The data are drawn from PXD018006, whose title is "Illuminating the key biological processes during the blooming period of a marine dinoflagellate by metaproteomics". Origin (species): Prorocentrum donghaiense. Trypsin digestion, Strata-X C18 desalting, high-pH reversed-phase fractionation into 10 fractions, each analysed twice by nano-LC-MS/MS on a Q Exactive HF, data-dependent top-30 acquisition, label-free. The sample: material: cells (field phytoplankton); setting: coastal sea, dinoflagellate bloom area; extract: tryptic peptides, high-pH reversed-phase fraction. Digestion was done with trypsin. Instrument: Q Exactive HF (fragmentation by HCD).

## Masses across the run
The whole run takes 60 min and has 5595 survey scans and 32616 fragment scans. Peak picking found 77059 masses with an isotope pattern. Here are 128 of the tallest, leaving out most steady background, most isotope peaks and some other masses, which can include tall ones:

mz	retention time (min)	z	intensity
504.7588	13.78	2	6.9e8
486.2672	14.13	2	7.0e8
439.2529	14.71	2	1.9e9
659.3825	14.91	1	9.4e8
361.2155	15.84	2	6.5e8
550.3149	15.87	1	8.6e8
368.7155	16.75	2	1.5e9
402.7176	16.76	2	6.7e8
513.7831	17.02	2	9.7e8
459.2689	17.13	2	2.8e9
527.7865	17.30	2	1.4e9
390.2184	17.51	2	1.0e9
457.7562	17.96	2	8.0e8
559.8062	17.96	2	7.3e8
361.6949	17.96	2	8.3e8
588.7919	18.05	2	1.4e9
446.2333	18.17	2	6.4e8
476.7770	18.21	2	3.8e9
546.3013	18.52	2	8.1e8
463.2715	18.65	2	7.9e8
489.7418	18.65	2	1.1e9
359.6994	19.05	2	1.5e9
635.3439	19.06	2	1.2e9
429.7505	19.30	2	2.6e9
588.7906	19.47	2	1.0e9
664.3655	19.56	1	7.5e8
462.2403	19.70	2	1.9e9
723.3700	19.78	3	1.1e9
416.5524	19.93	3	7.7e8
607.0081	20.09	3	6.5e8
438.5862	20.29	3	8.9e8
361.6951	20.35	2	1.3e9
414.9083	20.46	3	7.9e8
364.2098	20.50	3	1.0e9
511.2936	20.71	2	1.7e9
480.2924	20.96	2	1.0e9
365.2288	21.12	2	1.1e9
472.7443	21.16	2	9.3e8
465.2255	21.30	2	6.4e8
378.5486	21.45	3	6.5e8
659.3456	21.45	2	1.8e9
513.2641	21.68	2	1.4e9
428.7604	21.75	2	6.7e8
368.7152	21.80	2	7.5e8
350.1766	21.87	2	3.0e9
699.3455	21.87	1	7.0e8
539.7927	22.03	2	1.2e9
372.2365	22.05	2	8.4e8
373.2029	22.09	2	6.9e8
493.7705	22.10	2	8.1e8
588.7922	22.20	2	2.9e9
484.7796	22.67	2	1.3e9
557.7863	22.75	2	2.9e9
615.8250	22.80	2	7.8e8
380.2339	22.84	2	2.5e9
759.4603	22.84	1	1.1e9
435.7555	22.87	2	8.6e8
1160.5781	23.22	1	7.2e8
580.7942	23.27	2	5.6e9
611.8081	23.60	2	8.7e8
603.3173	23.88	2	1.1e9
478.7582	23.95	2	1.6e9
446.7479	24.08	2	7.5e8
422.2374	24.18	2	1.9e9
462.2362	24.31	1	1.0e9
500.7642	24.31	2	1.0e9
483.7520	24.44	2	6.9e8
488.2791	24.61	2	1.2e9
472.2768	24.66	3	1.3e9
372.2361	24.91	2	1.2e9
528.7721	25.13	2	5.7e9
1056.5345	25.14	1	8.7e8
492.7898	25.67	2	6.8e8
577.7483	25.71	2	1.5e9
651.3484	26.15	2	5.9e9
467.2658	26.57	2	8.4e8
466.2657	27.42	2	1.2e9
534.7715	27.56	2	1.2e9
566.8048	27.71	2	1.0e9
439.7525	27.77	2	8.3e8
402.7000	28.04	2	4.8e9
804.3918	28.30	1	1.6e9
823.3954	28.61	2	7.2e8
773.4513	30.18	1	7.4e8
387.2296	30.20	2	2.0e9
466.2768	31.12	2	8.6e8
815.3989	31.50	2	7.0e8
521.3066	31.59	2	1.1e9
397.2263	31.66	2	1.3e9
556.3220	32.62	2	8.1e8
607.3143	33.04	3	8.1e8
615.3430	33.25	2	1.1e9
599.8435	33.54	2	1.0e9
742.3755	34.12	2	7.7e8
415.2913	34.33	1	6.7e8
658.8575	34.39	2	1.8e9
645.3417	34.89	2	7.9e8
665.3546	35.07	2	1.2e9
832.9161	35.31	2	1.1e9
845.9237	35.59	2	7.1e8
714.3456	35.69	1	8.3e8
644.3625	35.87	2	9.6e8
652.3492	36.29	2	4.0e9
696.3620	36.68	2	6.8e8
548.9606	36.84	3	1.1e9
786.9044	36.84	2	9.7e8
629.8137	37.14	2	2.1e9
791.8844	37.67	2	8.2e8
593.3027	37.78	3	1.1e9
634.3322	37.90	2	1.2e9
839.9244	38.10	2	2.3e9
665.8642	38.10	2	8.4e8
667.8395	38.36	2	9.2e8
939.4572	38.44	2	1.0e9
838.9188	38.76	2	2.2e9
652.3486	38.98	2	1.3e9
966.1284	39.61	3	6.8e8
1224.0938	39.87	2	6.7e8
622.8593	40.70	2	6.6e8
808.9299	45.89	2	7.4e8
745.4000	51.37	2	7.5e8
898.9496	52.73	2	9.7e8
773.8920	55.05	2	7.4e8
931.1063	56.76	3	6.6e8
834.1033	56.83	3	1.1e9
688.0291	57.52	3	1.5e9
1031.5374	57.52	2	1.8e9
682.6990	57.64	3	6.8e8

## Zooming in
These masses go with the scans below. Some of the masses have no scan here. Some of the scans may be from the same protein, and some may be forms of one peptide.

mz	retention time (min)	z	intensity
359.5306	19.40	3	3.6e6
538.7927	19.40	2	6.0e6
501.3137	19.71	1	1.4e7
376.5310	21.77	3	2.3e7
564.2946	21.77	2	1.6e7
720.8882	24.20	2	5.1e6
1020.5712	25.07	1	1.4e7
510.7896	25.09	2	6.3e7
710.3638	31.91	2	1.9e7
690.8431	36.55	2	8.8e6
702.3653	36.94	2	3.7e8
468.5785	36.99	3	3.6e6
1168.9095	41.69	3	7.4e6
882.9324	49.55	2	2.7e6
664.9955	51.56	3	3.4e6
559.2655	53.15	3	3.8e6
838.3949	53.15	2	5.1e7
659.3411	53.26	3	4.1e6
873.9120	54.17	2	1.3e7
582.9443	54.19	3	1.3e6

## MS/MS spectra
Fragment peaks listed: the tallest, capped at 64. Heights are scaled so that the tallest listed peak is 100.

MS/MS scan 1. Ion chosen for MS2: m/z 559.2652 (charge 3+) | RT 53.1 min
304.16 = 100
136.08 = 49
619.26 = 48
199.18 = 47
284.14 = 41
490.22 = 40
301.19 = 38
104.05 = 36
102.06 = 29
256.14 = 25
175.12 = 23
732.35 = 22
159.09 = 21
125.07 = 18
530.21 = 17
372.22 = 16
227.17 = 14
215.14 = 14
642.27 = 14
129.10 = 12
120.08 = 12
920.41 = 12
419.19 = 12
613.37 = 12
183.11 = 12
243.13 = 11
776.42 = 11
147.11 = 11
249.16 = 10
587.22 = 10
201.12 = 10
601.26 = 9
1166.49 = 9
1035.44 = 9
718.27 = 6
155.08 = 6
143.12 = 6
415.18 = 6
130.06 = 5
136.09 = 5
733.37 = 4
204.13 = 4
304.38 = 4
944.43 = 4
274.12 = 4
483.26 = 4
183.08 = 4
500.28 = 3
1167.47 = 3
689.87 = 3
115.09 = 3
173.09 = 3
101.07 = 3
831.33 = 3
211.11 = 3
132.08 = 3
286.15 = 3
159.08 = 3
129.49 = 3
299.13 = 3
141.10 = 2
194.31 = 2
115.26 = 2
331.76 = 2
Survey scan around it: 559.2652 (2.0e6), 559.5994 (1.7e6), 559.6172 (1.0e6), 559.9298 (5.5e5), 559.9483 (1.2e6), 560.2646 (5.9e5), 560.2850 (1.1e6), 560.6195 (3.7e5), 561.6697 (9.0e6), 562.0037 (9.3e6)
Call: LLPWMDGMLEADER
Estimated probability: 99%
Protein: fructose-bisphosphate aldolase (PCOR1329_LOCUS15955, A0ABN9QY44, Prorocentrum cordatum)
Annotated peaks:
| m/z | ion |
|---|---|
| 175.12 | y1+ |
| 304.16 | y2+ |
| 419.19 | y3+ |
| 490.22 | y4+ |
| 619.26 | y5+ |
| 732.35 | y6+ |
| 920.41 | y8+ |
| 1035.44 | y9+ |
| 1166.49 | y10+ |
| 227.17 | b2+ |
| 944.43 | b8+ |
| 286.15 | y2-H2O+ |
| 601.26 | y5-H2O+ |
| 199.18 | a2+ |
| 215.14 | internal LE-CO |
| 243.13 | internal LE |
| 256.14 | internal PW-CO |
| 284.14 | internal PW |
| 415.18 | internal PWM |
| 530.21 | internal PWMD |
| 587.22 | internal PWMDG |
| 718.27 | internal PWMDGM |
| 102.06 | Imm-E |
| 104.05 | Imm-M |
| 159.09 | Imm-W |

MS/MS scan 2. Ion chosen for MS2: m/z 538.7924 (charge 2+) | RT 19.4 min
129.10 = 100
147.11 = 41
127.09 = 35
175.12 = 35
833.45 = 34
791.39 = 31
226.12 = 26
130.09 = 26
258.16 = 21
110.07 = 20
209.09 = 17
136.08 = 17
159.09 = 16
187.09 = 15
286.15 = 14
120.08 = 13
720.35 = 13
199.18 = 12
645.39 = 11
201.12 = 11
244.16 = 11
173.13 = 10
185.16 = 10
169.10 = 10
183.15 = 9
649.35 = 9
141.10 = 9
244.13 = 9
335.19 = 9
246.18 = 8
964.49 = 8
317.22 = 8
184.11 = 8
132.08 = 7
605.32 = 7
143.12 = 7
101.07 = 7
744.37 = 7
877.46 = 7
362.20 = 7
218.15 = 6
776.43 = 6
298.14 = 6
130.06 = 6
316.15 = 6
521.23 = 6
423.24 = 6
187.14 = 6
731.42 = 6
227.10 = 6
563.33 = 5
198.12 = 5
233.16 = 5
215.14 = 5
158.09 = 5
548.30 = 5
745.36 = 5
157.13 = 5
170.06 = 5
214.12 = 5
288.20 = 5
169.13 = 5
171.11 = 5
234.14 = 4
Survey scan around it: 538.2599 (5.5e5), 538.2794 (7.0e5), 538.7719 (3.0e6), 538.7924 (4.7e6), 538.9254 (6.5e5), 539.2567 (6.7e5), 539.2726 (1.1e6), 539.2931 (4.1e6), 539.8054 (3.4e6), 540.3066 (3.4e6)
Call: DKGMSLQAVK
Estimated probability: 99%
Protein: Protein kinase domain-containing protein (PCOR1329_LOCUS56542, A0ABN9VFN7, Prorocentrum cordatum)
Annotated peaks:
| m/z | ion |
|---|---|
| 147.11 | y1+ |
| 246.18 | y2+ |
| 317.22 | y3+ |
| 645.39 | y6+ |
| 776.43 | y7+ |
| 833.45 | y8+ |
| 244.13 | b2+ |
| 129.10 | y1-H2O+ |
| 130.09 | y1-NH3+ |
| 226.12 | b2-H2O+ |
| 227.10 | b2-NH3+ |
| 101.07 | Imm-Q |

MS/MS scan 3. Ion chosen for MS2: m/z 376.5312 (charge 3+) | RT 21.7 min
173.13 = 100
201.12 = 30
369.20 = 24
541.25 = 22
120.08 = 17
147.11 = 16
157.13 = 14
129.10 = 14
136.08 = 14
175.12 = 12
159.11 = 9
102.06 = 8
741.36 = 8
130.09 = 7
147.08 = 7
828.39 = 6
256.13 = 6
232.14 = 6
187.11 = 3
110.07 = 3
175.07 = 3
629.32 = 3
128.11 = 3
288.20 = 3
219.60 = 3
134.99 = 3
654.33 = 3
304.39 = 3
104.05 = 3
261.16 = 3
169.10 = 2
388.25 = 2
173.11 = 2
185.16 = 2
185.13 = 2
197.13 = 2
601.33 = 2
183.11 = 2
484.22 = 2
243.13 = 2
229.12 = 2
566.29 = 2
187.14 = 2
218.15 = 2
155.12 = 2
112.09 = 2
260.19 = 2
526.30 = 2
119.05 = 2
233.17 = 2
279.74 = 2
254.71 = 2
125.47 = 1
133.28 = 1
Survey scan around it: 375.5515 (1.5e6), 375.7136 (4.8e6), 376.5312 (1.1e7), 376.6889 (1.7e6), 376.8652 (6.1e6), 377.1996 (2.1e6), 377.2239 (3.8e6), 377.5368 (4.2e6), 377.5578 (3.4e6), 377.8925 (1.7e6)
Call: SLVSSLGDHGR
Estimated probability: 99%
Protein: PA domain-containing protein (PCOR1329_LOCUS59625, A0ABN9VN85, Prorocentrum cordatum)
Annotated peaks:
| m/z | ion |
|---|---|
| 175.12 | y1+ |
| 232.14 | y2+ |
| 369.20 | y3+ |
| 484.22 | y4+ |
| 541.25 | y5+ |
| 654.33 | y6+ |
| 741.36 | y7+ |
| 828.39 | y8+ |
| 201.12 | b2+ |
| 183.11 | b2-H2O+ |
| 173.13 | a2+ |
| 147.08 | internal SS-CO |
| 159.11 | internal VS-CO |
| 169.10 | internal VS-H2O |
| 175.07 | internal SS |
| 187.11 | internal VS |
| 110.07 | Imm-H |
| 112.09 | Imm-R-NH3 |

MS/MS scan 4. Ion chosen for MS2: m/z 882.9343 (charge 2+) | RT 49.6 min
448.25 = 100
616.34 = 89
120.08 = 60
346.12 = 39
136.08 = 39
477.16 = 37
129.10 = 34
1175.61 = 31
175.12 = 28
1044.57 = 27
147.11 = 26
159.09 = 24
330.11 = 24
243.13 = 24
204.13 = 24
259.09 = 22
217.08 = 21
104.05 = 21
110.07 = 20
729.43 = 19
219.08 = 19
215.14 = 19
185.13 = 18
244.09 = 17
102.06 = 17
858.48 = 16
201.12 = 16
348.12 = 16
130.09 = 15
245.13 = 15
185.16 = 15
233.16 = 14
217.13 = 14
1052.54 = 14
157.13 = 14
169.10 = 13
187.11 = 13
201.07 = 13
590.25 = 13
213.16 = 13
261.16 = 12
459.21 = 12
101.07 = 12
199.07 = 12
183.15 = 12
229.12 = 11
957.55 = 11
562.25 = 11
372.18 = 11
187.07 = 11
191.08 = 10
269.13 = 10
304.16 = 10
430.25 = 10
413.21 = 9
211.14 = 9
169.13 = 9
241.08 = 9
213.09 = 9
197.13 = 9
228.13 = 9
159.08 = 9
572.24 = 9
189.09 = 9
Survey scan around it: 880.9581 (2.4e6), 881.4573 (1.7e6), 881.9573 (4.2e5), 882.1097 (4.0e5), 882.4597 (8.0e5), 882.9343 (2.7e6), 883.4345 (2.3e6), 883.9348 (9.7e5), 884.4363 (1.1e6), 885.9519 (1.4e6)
Call: MSEEIMSVELPAPFGK
Estimated probability: 75%
Annotated peaks:
| m/z | ion |
|---|---|
| 147.11 | y1+ |
| 204.13 | y2+ |
| 448.25 | y4+ |
| 616.34 | y6+ |
| 729.43 | y7+ |
| 858.48 | y8+ |
| 957.55 | y9+ |
| 1044.57 | y10+ |
| 1175.61 | y11+ |
| 219.08 | b2+ |
| 348.12 | b3+ |
| 477.16 | b4+ |
| 590.25 | b5+ |
| 129.10 | y1-H2O+ |
| 130.09 | y1-NH3+ |
| 187.11 | y2-NH3+ |
| 430.25 | y4-H2O+ |
| 201.07 | b2-H2O+ |
| 330.11 | b3-H2O+ |
| 572.24 | b5-H2O+ |
| 191.08 | a2+ |
| 562.25 | a5+ |
| 169.10 | internal PA |
| 183.15 | internal LP-CO |
| 189.09 | internal SE-CO |
| 199.07 | internal SE-H2O |
| 201.12 | internal VE-CO |
| 211.14 | internal LP |
| 215.14 | internal EI-CO |
| 217.08 | internal SE |
| 217.13 | internal IM-CO |
| 229.12 | internal VE |
| 241.08 | internal EE-H2O |
| 243.13 | internal EI |
| 245.13 | internal IM |
| 259.09 | internal EE |
| 346.12 | internal SEE |
| 372.18 | internal EEI |
| 102.06 | Imm-E |
| 104.05 | Imm-M |
| 120.08 | Imm-F |

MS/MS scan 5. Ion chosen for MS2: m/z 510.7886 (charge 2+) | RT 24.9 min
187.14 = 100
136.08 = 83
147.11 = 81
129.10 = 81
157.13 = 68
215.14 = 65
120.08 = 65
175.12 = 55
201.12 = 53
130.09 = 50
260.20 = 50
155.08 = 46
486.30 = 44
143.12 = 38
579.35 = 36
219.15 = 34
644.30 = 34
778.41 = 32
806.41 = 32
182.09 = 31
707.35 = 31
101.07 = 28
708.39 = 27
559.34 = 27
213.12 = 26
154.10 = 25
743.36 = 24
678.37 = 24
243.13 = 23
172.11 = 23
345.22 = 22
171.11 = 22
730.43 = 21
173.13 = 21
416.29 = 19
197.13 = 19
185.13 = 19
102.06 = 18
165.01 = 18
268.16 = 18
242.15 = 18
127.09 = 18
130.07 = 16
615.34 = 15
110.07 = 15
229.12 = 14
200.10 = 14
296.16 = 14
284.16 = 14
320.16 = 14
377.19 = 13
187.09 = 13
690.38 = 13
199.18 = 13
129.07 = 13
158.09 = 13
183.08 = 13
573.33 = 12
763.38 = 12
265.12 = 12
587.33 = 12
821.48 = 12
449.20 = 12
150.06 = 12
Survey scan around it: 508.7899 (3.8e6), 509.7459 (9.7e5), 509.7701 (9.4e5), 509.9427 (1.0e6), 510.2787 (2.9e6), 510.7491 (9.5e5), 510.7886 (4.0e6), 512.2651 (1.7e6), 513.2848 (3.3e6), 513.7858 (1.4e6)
Call: QAIEYGVIK
Estimated probability: 99%
Protein: fructose-bisphosphate aldolase (PCOR1329_LOCUS15955, A0ABN9QY44, Prorocentrum cordatum)
Annotated peaks:
| m/z | ion |
|---|---|
| 147.11 | y1+ |
| 260.20 | y2+ |
| 416.29 | y4+ |
| 579.35 | y5+ |
| 708.39 | y6+ |
| 821.48 | y7+ |
| 200.10 | b2+ |
| 129.10 | y1-H2O+ |
| 130.09 | y1-NH3+ |
| 690.38 | y6-H2O+ |
| 182.09 | b2-H2O+ |
| 183.08 | b2-NH3+ |
| 296.16 | b3-NH3+ |
| 644.30 | b6-H2O+ |
| 743.36 | b7-H2O+ |
| 101.07 | a1+ |
| 172.11 | a2+ |
| 320.16 | internal YGV |
| 449.20 | internal EYGV |
| 102.06 | Imm-E |
| 136.08 | Imm-Y |

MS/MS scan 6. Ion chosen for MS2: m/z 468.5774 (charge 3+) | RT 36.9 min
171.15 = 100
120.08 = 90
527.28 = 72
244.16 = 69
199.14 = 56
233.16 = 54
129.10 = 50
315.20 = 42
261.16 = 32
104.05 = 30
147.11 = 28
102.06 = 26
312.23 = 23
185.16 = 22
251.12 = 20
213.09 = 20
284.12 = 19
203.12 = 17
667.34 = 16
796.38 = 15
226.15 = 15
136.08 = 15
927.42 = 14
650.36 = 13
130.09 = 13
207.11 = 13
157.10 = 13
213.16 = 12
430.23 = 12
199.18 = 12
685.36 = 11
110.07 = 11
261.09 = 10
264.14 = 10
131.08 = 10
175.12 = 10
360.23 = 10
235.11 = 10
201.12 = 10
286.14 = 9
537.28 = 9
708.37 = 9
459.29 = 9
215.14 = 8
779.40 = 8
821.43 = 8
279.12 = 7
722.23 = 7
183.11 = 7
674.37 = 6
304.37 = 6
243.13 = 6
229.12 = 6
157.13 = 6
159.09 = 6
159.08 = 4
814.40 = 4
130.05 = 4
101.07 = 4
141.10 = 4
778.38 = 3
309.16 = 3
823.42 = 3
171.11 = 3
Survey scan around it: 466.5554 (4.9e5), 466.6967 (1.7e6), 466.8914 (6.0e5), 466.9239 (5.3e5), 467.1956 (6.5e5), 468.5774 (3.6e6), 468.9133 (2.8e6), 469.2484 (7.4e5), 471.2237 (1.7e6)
Call: unidentified

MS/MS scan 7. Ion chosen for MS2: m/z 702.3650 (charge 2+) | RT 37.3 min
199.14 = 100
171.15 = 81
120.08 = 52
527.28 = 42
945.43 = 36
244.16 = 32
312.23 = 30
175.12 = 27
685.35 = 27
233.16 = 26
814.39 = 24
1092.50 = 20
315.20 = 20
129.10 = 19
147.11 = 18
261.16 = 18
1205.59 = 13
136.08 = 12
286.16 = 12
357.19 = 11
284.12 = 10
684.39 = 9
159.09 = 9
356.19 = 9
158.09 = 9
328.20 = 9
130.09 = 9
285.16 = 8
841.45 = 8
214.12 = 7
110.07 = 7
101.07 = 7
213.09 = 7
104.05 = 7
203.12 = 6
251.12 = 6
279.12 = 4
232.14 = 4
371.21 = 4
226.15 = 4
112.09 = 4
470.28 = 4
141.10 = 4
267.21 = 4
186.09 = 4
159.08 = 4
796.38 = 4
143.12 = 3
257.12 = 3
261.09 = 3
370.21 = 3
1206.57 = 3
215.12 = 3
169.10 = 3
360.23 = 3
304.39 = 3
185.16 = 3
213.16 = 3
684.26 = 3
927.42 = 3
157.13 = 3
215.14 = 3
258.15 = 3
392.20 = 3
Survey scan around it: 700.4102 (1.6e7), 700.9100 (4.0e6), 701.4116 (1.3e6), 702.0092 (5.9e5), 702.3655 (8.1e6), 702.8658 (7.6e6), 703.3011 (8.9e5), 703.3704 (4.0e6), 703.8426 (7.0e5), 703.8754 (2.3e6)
Call: no peptide assigned

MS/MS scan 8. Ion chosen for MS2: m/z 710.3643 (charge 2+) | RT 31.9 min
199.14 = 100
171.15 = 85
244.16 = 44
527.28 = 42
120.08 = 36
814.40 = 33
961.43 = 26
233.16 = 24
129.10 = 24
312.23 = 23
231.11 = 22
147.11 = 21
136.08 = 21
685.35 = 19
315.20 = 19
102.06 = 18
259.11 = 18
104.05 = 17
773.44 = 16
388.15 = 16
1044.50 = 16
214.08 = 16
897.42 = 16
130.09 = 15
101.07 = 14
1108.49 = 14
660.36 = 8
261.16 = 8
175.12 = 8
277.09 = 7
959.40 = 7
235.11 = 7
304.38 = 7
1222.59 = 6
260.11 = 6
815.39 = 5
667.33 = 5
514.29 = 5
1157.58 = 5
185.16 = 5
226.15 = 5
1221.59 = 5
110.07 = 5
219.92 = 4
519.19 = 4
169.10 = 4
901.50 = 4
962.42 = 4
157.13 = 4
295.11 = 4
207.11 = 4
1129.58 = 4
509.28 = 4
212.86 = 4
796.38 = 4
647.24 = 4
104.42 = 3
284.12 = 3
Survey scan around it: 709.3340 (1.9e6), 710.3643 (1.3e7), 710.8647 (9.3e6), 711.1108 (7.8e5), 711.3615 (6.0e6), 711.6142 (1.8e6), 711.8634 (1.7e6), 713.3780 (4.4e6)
Call: unassigned

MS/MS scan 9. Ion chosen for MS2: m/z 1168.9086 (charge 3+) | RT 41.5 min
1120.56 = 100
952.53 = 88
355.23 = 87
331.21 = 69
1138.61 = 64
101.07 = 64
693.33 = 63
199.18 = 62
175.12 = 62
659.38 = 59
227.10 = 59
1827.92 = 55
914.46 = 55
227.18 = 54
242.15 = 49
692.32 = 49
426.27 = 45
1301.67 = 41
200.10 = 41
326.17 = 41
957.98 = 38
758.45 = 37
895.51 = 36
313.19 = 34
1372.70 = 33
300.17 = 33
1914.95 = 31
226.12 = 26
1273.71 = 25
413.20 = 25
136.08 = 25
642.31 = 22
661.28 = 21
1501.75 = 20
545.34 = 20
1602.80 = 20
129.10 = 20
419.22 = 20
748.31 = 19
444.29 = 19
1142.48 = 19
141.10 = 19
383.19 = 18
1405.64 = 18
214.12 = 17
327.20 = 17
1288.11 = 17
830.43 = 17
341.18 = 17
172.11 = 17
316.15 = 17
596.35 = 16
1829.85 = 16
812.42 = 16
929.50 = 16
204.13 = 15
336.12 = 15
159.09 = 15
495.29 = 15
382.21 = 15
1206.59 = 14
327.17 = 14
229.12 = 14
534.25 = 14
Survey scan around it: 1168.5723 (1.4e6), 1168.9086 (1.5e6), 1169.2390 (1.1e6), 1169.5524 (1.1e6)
Call: ILQASTSEVYGDPEVSPQTEAYWGHVNTIGVR via the M+1 peak
Estimated probability: 99%
Protein: UDP-glucuronate decarboxylase (PCOR1329_LOCUS77426, A0ABN9XNA1, Prorocentrum cordatum)
Annotated peaks:
| m/z | ion |
|---|---|
| 175.12 | y1+ |
| 331.21 | y3+ |
| 444.29 | y4+ |
| 545.34 | y5+ |
| 659.38 | y6+ |
| 758.45 | y7+ |
| 895.51 | y8+ |
| 952.53 | y9+ |
| 1138.61 | y10+ |
| 1301.67 | y11+ |
| 1372.70 | y12+ |
| 1501.75 | y13+ |
| 1602.80 | y14+ |
| 1827.92 | y16+ |
| 914.46 | y16++ |
| 1914.95 | y17+ |
| 957.98 | y17++ |
| 1120.56 | y20++ |
| 1206.59 | y22++ |
| 1288.11 | y23++ |
| 227.18 | b2+ |
| 355.23 | b3+ |
| 426.27 | b4+ |
| 830.43 | b8+ |
| 929.50 | b9+ |
| 495.29 | b5-H2O+ |
| 812.42 | b8-H2O+ |
| 199.18 | a2+ |
| 172.11 | internal QA-CO |
| 200.10 | internal QA |
| 214.12 | internal VN |
| 226.12 | internal PQ |
| 227.10 | internal PE |
| 229.12 | internal EV |
| 242.15 | internal LQ |
| 313.19 | internal LQA |
| 316.15 | internal SEV |
| 326.17 | internal PEV |
| 327.17 | internal PQT |
| 336.12 | internal YGD |
| 413.20 | internal PEVS |
| 101.07 | Imm-Q |
| 136.08 | Imm-Y |
| 159.09 | Imm-W |

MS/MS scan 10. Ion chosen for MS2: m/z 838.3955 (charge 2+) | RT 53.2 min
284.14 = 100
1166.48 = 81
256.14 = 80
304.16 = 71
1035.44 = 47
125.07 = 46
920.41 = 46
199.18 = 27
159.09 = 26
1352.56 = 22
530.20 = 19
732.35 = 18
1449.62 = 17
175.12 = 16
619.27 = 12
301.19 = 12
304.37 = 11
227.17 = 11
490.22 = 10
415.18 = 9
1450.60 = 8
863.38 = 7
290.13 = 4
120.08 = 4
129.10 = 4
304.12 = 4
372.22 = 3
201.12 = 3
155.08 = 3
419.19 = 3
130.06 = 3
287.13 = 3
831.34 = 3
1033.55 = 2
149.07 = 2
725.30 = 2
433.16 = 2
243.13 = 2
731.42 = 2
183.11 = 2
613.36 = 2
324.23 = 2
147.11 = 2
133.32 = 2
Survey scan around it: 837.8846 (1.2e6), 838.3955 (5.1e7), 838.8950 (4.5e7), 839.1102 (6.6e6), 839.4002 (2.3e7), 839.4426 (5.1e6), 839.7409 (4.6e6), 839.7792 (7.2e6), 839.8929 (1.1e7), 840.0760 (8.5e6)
The same neutral mass as scan 1, in a different charge state and at about the same time. Shared peaks include scan 1's y2+, y3+, y4+, y5+, y6+, y8+, y9+ and y10+.
Call: LLPWMDGMLEADER
Estimated probability: 99%
Protein: fructose-bisphosphate aldolase (PCOR1329_LOCUS15955, A0ABN9QY44, Prorocentrum cordatum)
Annotated peaks:
| m/z | ion |
|---|---|
| 175.12 | y1+ |
| 304.16 | y2+ |
| 419.19 | y3+ |
| 490.22 | y4+ |
| 619.27 | y5+ |
| 732.35 | y6+ |
| 920.41 | y8+ |
| 1035.44 | y9+ |
| 1166.48 | y10+ |
| 1352.56 | y11+ |
| 1449.62 | y12+ |
| 227.17 | b2+ |
| 324.23 | b3+ |
| 287.13 | y2-NH3+ |
| 199.18 | a2+ |
| 243.13 | internal LE |
| 256.14 | internal PW-CO |
| 284.14 | internal PW |
| 415.18 | internal PWM |
| 433.16 | internal WMD |
| 530.20 | internal PWMD |
| 159.09 | Imm-W |

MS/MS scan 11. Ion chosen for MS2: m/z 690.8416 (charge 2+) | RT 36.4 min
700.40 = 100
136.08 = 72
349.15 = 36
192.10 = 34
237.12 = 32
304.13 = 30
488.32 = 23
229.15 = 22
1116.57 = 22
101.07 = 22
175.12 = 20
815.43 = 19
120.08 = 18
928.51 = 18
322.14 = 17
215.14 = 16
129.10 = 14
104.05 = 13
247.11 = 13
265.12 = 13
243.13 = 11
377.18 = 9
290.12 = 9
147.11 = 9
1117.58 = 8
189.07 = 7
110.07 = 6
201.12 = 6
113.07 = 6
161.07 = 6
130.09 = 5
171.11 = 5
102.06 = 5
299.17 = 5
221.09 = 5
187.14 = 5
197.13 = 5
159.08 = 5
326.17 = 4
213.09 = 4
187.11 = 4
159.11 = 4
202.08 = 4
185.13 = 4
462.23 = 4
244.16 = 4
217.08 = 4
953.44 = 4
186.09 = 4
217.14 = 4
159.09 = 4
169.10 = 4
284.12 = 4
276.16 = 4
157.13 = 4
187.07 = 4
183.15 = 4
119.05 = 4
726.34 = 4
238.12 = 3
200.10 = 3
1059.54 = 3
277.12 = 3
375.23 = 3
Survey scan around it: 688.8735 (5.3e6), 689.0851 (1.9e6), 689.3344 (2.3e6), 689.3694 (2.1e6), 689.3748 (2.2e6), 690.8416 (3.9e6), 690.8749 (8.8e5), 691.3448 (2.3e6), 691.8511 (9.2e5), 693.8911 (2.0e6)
Call: YTGMLDPDLVTR
Estimated probability: 99%
Protein: PA domain-containing protein (PCOR1329_LOCUS59625, A0ABN9VN85, Prorocentrum cordatum)
Annotated peaks:
| m/z | ion |
|---|---|
| 175.12 | y1+ |
| 276.16 | y2+ |
| 375.23 | y3+ |
| 488.32 | y4+ |
| 700.40 | y6+ |
| 815.43 | y7+ |
| 928.51 | y8+ |
| 1059.54 | y9+ |
| 1116.57 | y10+ |
| 265.12 | b2+ |
| 322.14 | b3+ |
| 247.11 | b2-H2O+ |
| 304.13 | b3-H2O+ |
| 237.12 | a2+ |
| 159.08 | internal TG |
| 161.07 | internal GM-CO |
| 189.07 | internal GM |
| 201.12 | internal VT |
| 213.09 | internal DP |
| 290.12 | internal TGM |
| 326.17 | internal LDP |
| 104.05 | Imm-M |
| 136.08 | Imm-Y |

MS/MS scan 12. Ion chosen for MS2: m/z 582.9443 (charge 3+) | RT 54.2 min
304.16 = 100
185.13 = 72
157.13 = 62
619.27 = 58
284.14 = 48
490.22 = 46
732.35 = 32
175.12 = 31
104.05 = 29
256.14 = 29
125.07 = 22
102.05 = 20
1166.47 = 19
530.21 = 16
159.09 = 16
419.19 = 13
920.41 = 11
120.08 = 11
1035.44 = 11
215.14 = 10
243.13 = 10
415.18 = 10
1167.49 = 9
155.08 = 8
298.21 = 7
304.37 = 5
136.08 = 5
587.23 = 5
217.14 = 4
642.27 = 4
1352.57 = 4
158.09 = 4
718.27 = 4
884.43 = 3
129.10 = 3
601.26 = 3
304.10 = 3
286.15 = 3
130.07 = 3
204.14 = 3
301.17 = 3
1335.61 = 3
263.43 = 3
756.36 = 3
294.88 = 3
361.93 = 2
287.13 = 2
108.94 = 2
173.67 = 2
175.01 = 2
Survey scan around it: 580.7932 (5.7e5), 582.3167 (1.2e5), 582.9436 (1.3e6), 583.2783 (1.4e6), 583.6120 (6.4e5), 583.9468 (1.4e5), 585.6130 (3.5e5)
Against scan 10, this peptide measures about 71.03 Da heavier. Recurring here: scan 10's y3+, y4+, y5+, y6+, y8+, y9+, y10+ and y11+. Shifted by that mass: scan 10's b2+ to 298.21 (b3+ here).
Call: ALLPWMDGMLEADER
Estimated probability: 99%
Protein: fructose-bisphosphate aldolase (PCOR1329_LOCUS15955, A0ABN9QY44, Prorocentrum cordatum)
Annotated peaks:
| m/z | ion |
|---|---|
| 175.12 | y1+ |
| 304.16 | y2+ |
| 419.19 | y3+ |
| 490.22 | y4+ |
| 619.27 | y5+ |
| 732.35 | y6+ |
| 920.41 | y8+ |
| 1035.44 | y9+ |
| 1166.47 | y10+ |
| 1352.57 | y11+ |
| 185.13 | b2+ |
| 298.21 | b3+ |
| 884.43 | b8+ |
| 158.09 | y1-NH3+ |
| 286.15 | y2-H2O+ |
| 287.13 | y2-NH3+ |
| 601.26 | y5-H2O+ |
| 157.13 | a2+ |
| 215.14 | internal LE-CO |
| 243.13 | internal LE |
| 256.14 | internal PW-CO |
| 284.14 | internal PW |
| 415.18 | internal PWM |
| 530.21 | internal PWMD |
| 587.23 | internal PWMDG |
| 718.27 | internal PWMDGM |
| 102.05 | Imm-E |
| 104.05 | Imm-M |
| 159.09 | Imm-W |

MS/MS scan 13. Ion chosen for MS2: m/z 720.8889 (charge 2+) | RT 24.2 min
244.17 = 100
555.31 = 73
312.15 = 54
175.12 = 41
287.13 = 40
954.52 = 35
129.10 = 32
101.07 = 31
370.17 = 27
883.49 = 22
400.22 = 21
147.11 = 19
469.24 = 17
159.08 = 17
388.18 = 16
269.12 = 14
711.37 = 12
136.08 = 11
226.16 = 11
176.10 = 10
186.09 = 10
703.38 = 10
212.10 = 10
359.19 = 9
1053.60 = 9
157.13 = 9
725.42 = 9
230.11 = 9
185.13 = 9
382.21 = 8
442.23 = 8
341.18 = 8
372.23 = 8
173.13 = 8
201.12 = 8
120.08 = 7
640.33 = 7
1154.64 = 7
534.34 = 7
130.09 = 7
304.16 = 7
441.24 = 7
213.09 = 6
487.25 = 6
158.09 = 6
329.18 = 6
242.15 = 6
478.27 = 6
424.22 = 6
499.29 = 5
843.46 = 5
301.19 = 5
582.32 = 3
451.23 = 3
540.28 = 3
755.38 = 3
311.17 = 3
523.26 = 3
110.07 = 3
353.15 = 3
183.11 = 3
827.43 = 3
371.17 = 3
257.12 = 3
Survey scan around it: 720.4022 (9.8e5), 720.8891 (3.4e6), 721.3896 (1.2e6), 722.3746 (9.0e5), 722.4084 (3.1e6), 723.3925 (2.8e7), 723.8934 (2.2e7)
Call: TGQTVAGTGIPVDPK
Estimated probability: 99%
Protein: OBG-type G domain-containing protein (PCOR1329_LOCUS27731, A0ABN9S9G1, Prorocentrum cordatum)
Annotated peaks:
| m/z | ion |
|---|---|
| 147.11 | y1+ |
| 244.17 | y2+ |
| 359.19 | y3+ |
| 555.31 | y5+ |
| 725.42 | y7+ |
| 883.49 | y9+ |
| 954.52 | y10+ |
| 1053.60 | y11+ |
| 1154.64 | y12+ |
| 159.08 | b2+ |
| 287.13 | b3+ |
| 388.18 | b4+ |
| 487.25 | b5+ |
| 129.10 | y1-H2O+ |
| 130.09 | y1-NH3+ |
| 226.16 | y2-H2O+ |
| 341.18 | y3-H2O+ |
| 269.12 | b3-H2O+ |
| 370.17 | b4-H2O+ |
| 469.24 | b5-H2O+ |
| 540.28 | b6-H2O+ |
| 158.09 | internal GQ-CO |
| 173.13 | internal TV-CO |
| 183.11 | internal TV-H2O |
| 186.09 | internal GQ |
| 201.12 | internal TV |
| 212.10 | internal QT-H2O |
| 213.09 | internal DP |
| 230.11 | internal QT |
| 311.17 | internal QTV-H2O |
| 312.15 | internal PVD |
| 329.18 | internal QTV |
| 400.22 | internal QTVA |
| 101.07 | Imm-Q |

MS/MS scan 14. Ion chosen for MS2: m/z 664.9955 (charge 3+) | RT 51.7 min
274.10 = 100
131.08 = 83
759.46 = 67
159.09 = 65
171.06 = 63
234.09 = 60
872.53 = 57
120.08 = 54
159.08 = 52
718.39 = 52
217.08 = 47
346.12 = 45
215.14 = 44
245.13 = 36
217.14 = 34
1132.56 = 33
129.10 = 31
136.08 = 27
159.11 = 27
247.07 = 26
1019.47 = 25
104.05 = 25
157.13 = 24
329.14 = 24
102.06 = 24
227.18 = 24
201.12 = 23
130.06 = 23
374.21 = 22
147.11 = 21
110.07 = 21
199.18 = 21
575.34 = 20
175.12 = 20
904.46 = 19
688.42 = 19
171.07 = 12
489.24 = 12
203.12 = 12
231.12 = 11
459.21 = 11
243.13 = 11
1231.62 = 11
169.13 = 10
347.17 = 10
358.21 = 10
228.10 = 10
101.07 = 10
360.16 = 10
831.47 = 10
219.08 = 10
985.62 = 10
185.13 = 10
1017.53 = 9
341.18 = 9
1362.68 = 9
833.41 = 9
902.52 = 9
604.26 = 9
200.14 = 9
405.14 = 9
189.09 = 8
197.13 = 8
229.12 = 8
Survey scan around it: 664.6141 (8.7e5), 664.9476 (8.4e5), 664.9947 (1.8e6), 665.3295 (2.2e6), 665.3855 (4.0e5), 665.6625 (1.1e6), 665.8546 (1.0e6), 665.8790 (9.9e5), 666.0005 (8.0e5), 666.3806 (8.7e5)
Call: SADMILMVLDATKDDAQR
Estimated probability: 99%
Protein: OBG-type G domain-containing protein (PCOR1329_LOCUS27731, A0ABN9S9G1, Prorocentrum cordatum)
Annotated peaks:
| m/z | ion |
|---|---|
| 175.12 | y1+ |
| 374.21 | y3+ |
| 489.24 | y4+ |
| 604.26 | y5+ |
| 833.41 | y7+ |
| 1019.47 | y9+ |
| 1132.56 | y10+ |
| 1231.62 | y11+ |
| 1362.68 | y12+ |
| 159.08 | b2+ |
| 274.10 | b3+ |
| 405.14 | b4+ |
| 131.08 | a2+ |
| 358.21 | internal MIL |
| 360.16 | internal DMI |
| 101.07 | Imm-Q |
| 104.05 | Imm-M |

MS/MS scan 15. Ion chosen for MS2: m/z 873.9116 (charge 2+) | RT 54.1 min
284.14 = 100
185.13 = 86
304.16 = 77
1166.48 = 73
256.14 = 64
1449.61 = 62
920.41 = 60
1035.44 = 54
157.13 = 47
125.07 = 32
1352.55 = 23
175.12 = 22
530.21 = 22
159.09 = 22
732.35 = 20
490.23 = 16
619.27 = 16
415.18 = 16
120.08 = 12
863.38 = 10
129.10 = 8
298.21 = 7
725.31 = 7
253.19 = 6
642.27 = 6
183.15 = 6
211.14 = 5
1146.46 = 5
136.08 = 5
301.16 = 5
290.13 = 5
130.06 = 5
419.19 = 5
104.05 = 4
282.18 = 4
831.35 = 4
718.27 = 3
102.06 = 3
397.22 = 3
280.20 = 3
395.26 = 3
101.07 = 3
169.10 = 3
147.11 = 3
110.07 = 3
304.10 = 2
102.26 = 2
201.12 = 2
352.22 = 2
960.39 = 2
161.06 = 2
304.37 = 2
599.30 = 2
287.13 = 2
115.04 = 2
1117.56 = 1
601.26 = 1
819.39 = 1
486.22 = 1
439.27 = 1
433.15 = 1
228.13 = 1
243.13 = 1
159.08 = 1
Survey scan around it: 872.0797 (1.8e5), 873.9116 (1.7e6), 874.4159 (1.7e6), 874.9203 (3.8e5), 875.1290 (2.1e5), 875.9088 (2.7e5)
The same neutral mass as scan 12, in a different charge state and at about the same time. The peaks in common include scan 12's y3+, y4+, y5+, y6+, y8+, y9+, y10+ and y11+.
Call: ALLPWMDGMLEADER
Estimated probability: 99%
Protein: fructose-bisphosphate aldolase (PCOR1329_LOCUS15955, A0ABN9QY44, Prorocentrum cordatum)
Annotated peaks:
| m/z | ion |
|---|---|
| 175.12 | y1+ |
| 304.16 | y2+ |
| 419.19 | y3+ |
| 490.23 | y4+ |
| 619.27 | y5+ |
| 732.35 | y6+ |
| 863.38 | y7+ |
| 920.41 | y8+ |
| 1035.44 | y9+ |
| 1166.48 | y10+ |
| 1352.55 | y11+ |
| 1449.61 | y12+ |
| 725.31 | y12++ |
| 185.13 | b2+ |
| 298.21 | b3+ |
| 395.26 | b4+ |
| 287.13 | y2-NH3+ |
| 601.26 | y5-H2O+ |
| 280.20 | b3-H2O+ |
| 157.13 | a2+ |
| 183.15 | internal LP-CO |
| 211.14 | internal LP |
| 243.13 | internal LE |
| 256.14 | internal PW-CO |
| 284.14 | internal PW |
| 304.10 | internal MDG |
| 397.22 | internal LPW |
| 415.18 | internal PWM |
| 433.15 | internal WMD |
| 530.21 | internal PWMD |
| 718.27 | internal PWMDGM |
| 102.06 | Imm-E |
| 104.05 | Imm-M |
| 159.09 | Imm-W |

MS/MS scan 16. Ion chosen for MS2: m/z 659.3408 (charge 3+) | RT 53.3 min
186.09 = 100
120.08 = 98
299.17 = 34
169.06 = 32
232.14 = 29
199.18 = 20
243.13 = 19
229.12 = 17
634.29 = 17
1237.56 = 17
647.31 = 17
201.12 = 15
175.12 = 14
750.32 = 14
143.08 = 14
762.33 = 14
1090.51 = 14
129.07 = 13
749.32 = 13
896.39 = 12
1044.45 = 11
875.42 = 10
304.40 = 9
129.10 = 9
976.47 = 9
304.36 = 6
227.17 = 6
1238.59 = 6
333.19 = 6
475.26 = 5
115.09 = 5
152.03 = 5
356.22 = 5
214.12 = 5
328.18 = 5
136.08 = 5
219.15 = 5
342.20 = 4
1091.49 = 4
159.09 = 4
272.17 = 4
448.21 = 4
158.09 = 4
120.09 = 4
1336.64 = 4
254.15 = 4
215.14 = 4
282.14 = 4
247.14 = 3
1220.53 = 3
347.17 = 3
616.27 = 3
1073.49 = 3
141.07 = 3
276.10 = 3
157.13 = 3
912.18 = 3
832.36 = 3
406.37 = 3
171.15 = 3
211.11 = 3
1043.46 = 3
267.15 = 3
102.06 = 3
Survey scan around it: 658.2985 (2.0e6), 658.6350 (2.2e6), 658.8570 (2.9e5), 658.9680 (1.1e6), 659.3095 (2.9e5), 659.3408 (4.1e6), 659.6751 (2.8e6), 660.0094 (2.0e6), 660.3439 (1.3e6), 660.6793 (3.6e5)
Call: AQLVEVVFNTLDGDKDGR
Estimated probability: 95%
Protein: EF-hand domain-containing protein (PCOR1329_LOCUS39648, A0ABN9TJC1, Prorocentrum cordatum)
Annotated peaks:
| m/z | ion |
|---|---|
| 175.12 | y1+ |
| 232.14 | y2+ |
| 347.17 | y3+ |
| 475.26 | y4+ |
| 647.31 | y6+ |
| 762.33 | y7+ |
| 875.42 | y8+ |
| 976.47 | y9+ |
| 1090.51 | y10+ |
| 1237.56 | y11+ |
| 1336.64 | y12+ |
| 158.09 | y1-NH3+ |
| 1073.49 | y10-NH3+ |
| 328.18 | internal VEV |
| 342.20 | internal LVE |
| 102.06 | Imm-E |
| 120.08 | Imm-F |

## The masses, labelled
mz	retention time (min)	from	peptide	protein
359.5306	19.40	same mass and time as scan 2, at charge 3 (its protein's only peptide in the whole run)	DKGMSLQAVK	Protein kinase domain-containing protein (A0ABN9VFN7) (rests on one peptide)
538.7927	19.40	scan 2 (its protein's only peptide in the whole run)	DKGMSLQAVK	Protein kinase domain-containing protein (A0ABN9VFN7) (rests on one peptide)
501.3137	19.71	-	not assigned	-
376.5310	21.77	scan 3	SLVSSLGDHGR	PA domain-containing protein (A0ABN9VN85)
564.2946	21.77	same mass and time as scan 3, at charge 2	SLVSSLGDHGR	PA domain-containing protein (A0ABN9VN85)
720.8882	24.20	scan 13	TGQTVAGTGIPVDPK	OBG-type G domain-containing protein (A0ABN9S9G1)
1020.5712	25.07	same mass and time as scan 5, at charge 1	QAIEYGVIK	fructose-bisphosphate aldolase (A0ABN9QY44)
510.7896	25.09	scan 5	QAIEYGVIK	fructose-bisphosphate aldolase (A0ABN9QY44)
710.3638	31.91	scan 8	not assigned	-
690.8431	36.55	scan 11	YTGMLDPDLVTR	PA domain-containing protein (A0ABN9VN85)
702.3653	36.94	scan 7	not assigned	-
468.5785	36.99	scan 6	not assigned	-
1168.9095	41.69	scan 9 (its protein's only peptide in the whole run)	ILQASTSEVYGDPEVSPQTEAYWGHVNTIGVR via the M+1 peak	UDP-glucuronate decarboxylase (A0ABN9XNA1) (rests on one peptide)
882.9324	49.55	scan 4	MSEEIMSVELPAPFGK (uncertain)	-
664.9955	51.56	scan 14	SADMILMVLDATKDDAQR	OBG-type G domain-containing protein (A0ABN9S9G1)
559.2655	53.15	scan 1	LLPWMDGMLEADER	fructose-bisphosphate aldolase (A0ABN9QY44)
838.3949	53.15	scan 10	LLPWMDGMLEADER	fructose-bisphosphate aldolase (A0ABN9QY44)
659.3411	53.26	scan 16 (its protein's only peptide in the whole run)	AQLVEVVFNTLDGDKDGR	EF-hand domain-containing protein (A0ABN9TJC1) (rests on one peptide)
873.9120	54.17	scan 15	ALLPWMDGMLEADER	fructose-bisphosphate aldolase (A0ABN9QY44)
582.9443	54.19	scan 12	ALLPWMDGMLEADER	fructose-bisphosphate aldolase (A0ABN9QY44)

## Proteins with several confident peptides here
- Scans 1, 5, 10, 12 and 15: 3 peptides of fructose-bisphosphate aldolase (PCOR1329_LOCUS15955, A0ABN9QY44, Prorocentrum cordatum). These scans cover residues 464-478 and 629-637 of its 1535 residues.
- Scans 3 and 11: 2 peptides of PA domain-containing protein (PCOR1329_LOCUS59625, A0ABN9VN85, Prorocentrum cordatum). These scans cover residues 32-42 and 377-388 of its 478 residues.
- Scans 13 and 14: 2 peptides of OBG-type G domain-containing protein (PCOR1329_LOCUS27731, A0ABN9S9G1, Prorocentrum cordatum). These scans cover residues 140-157 and 388-402 of its 415 residues.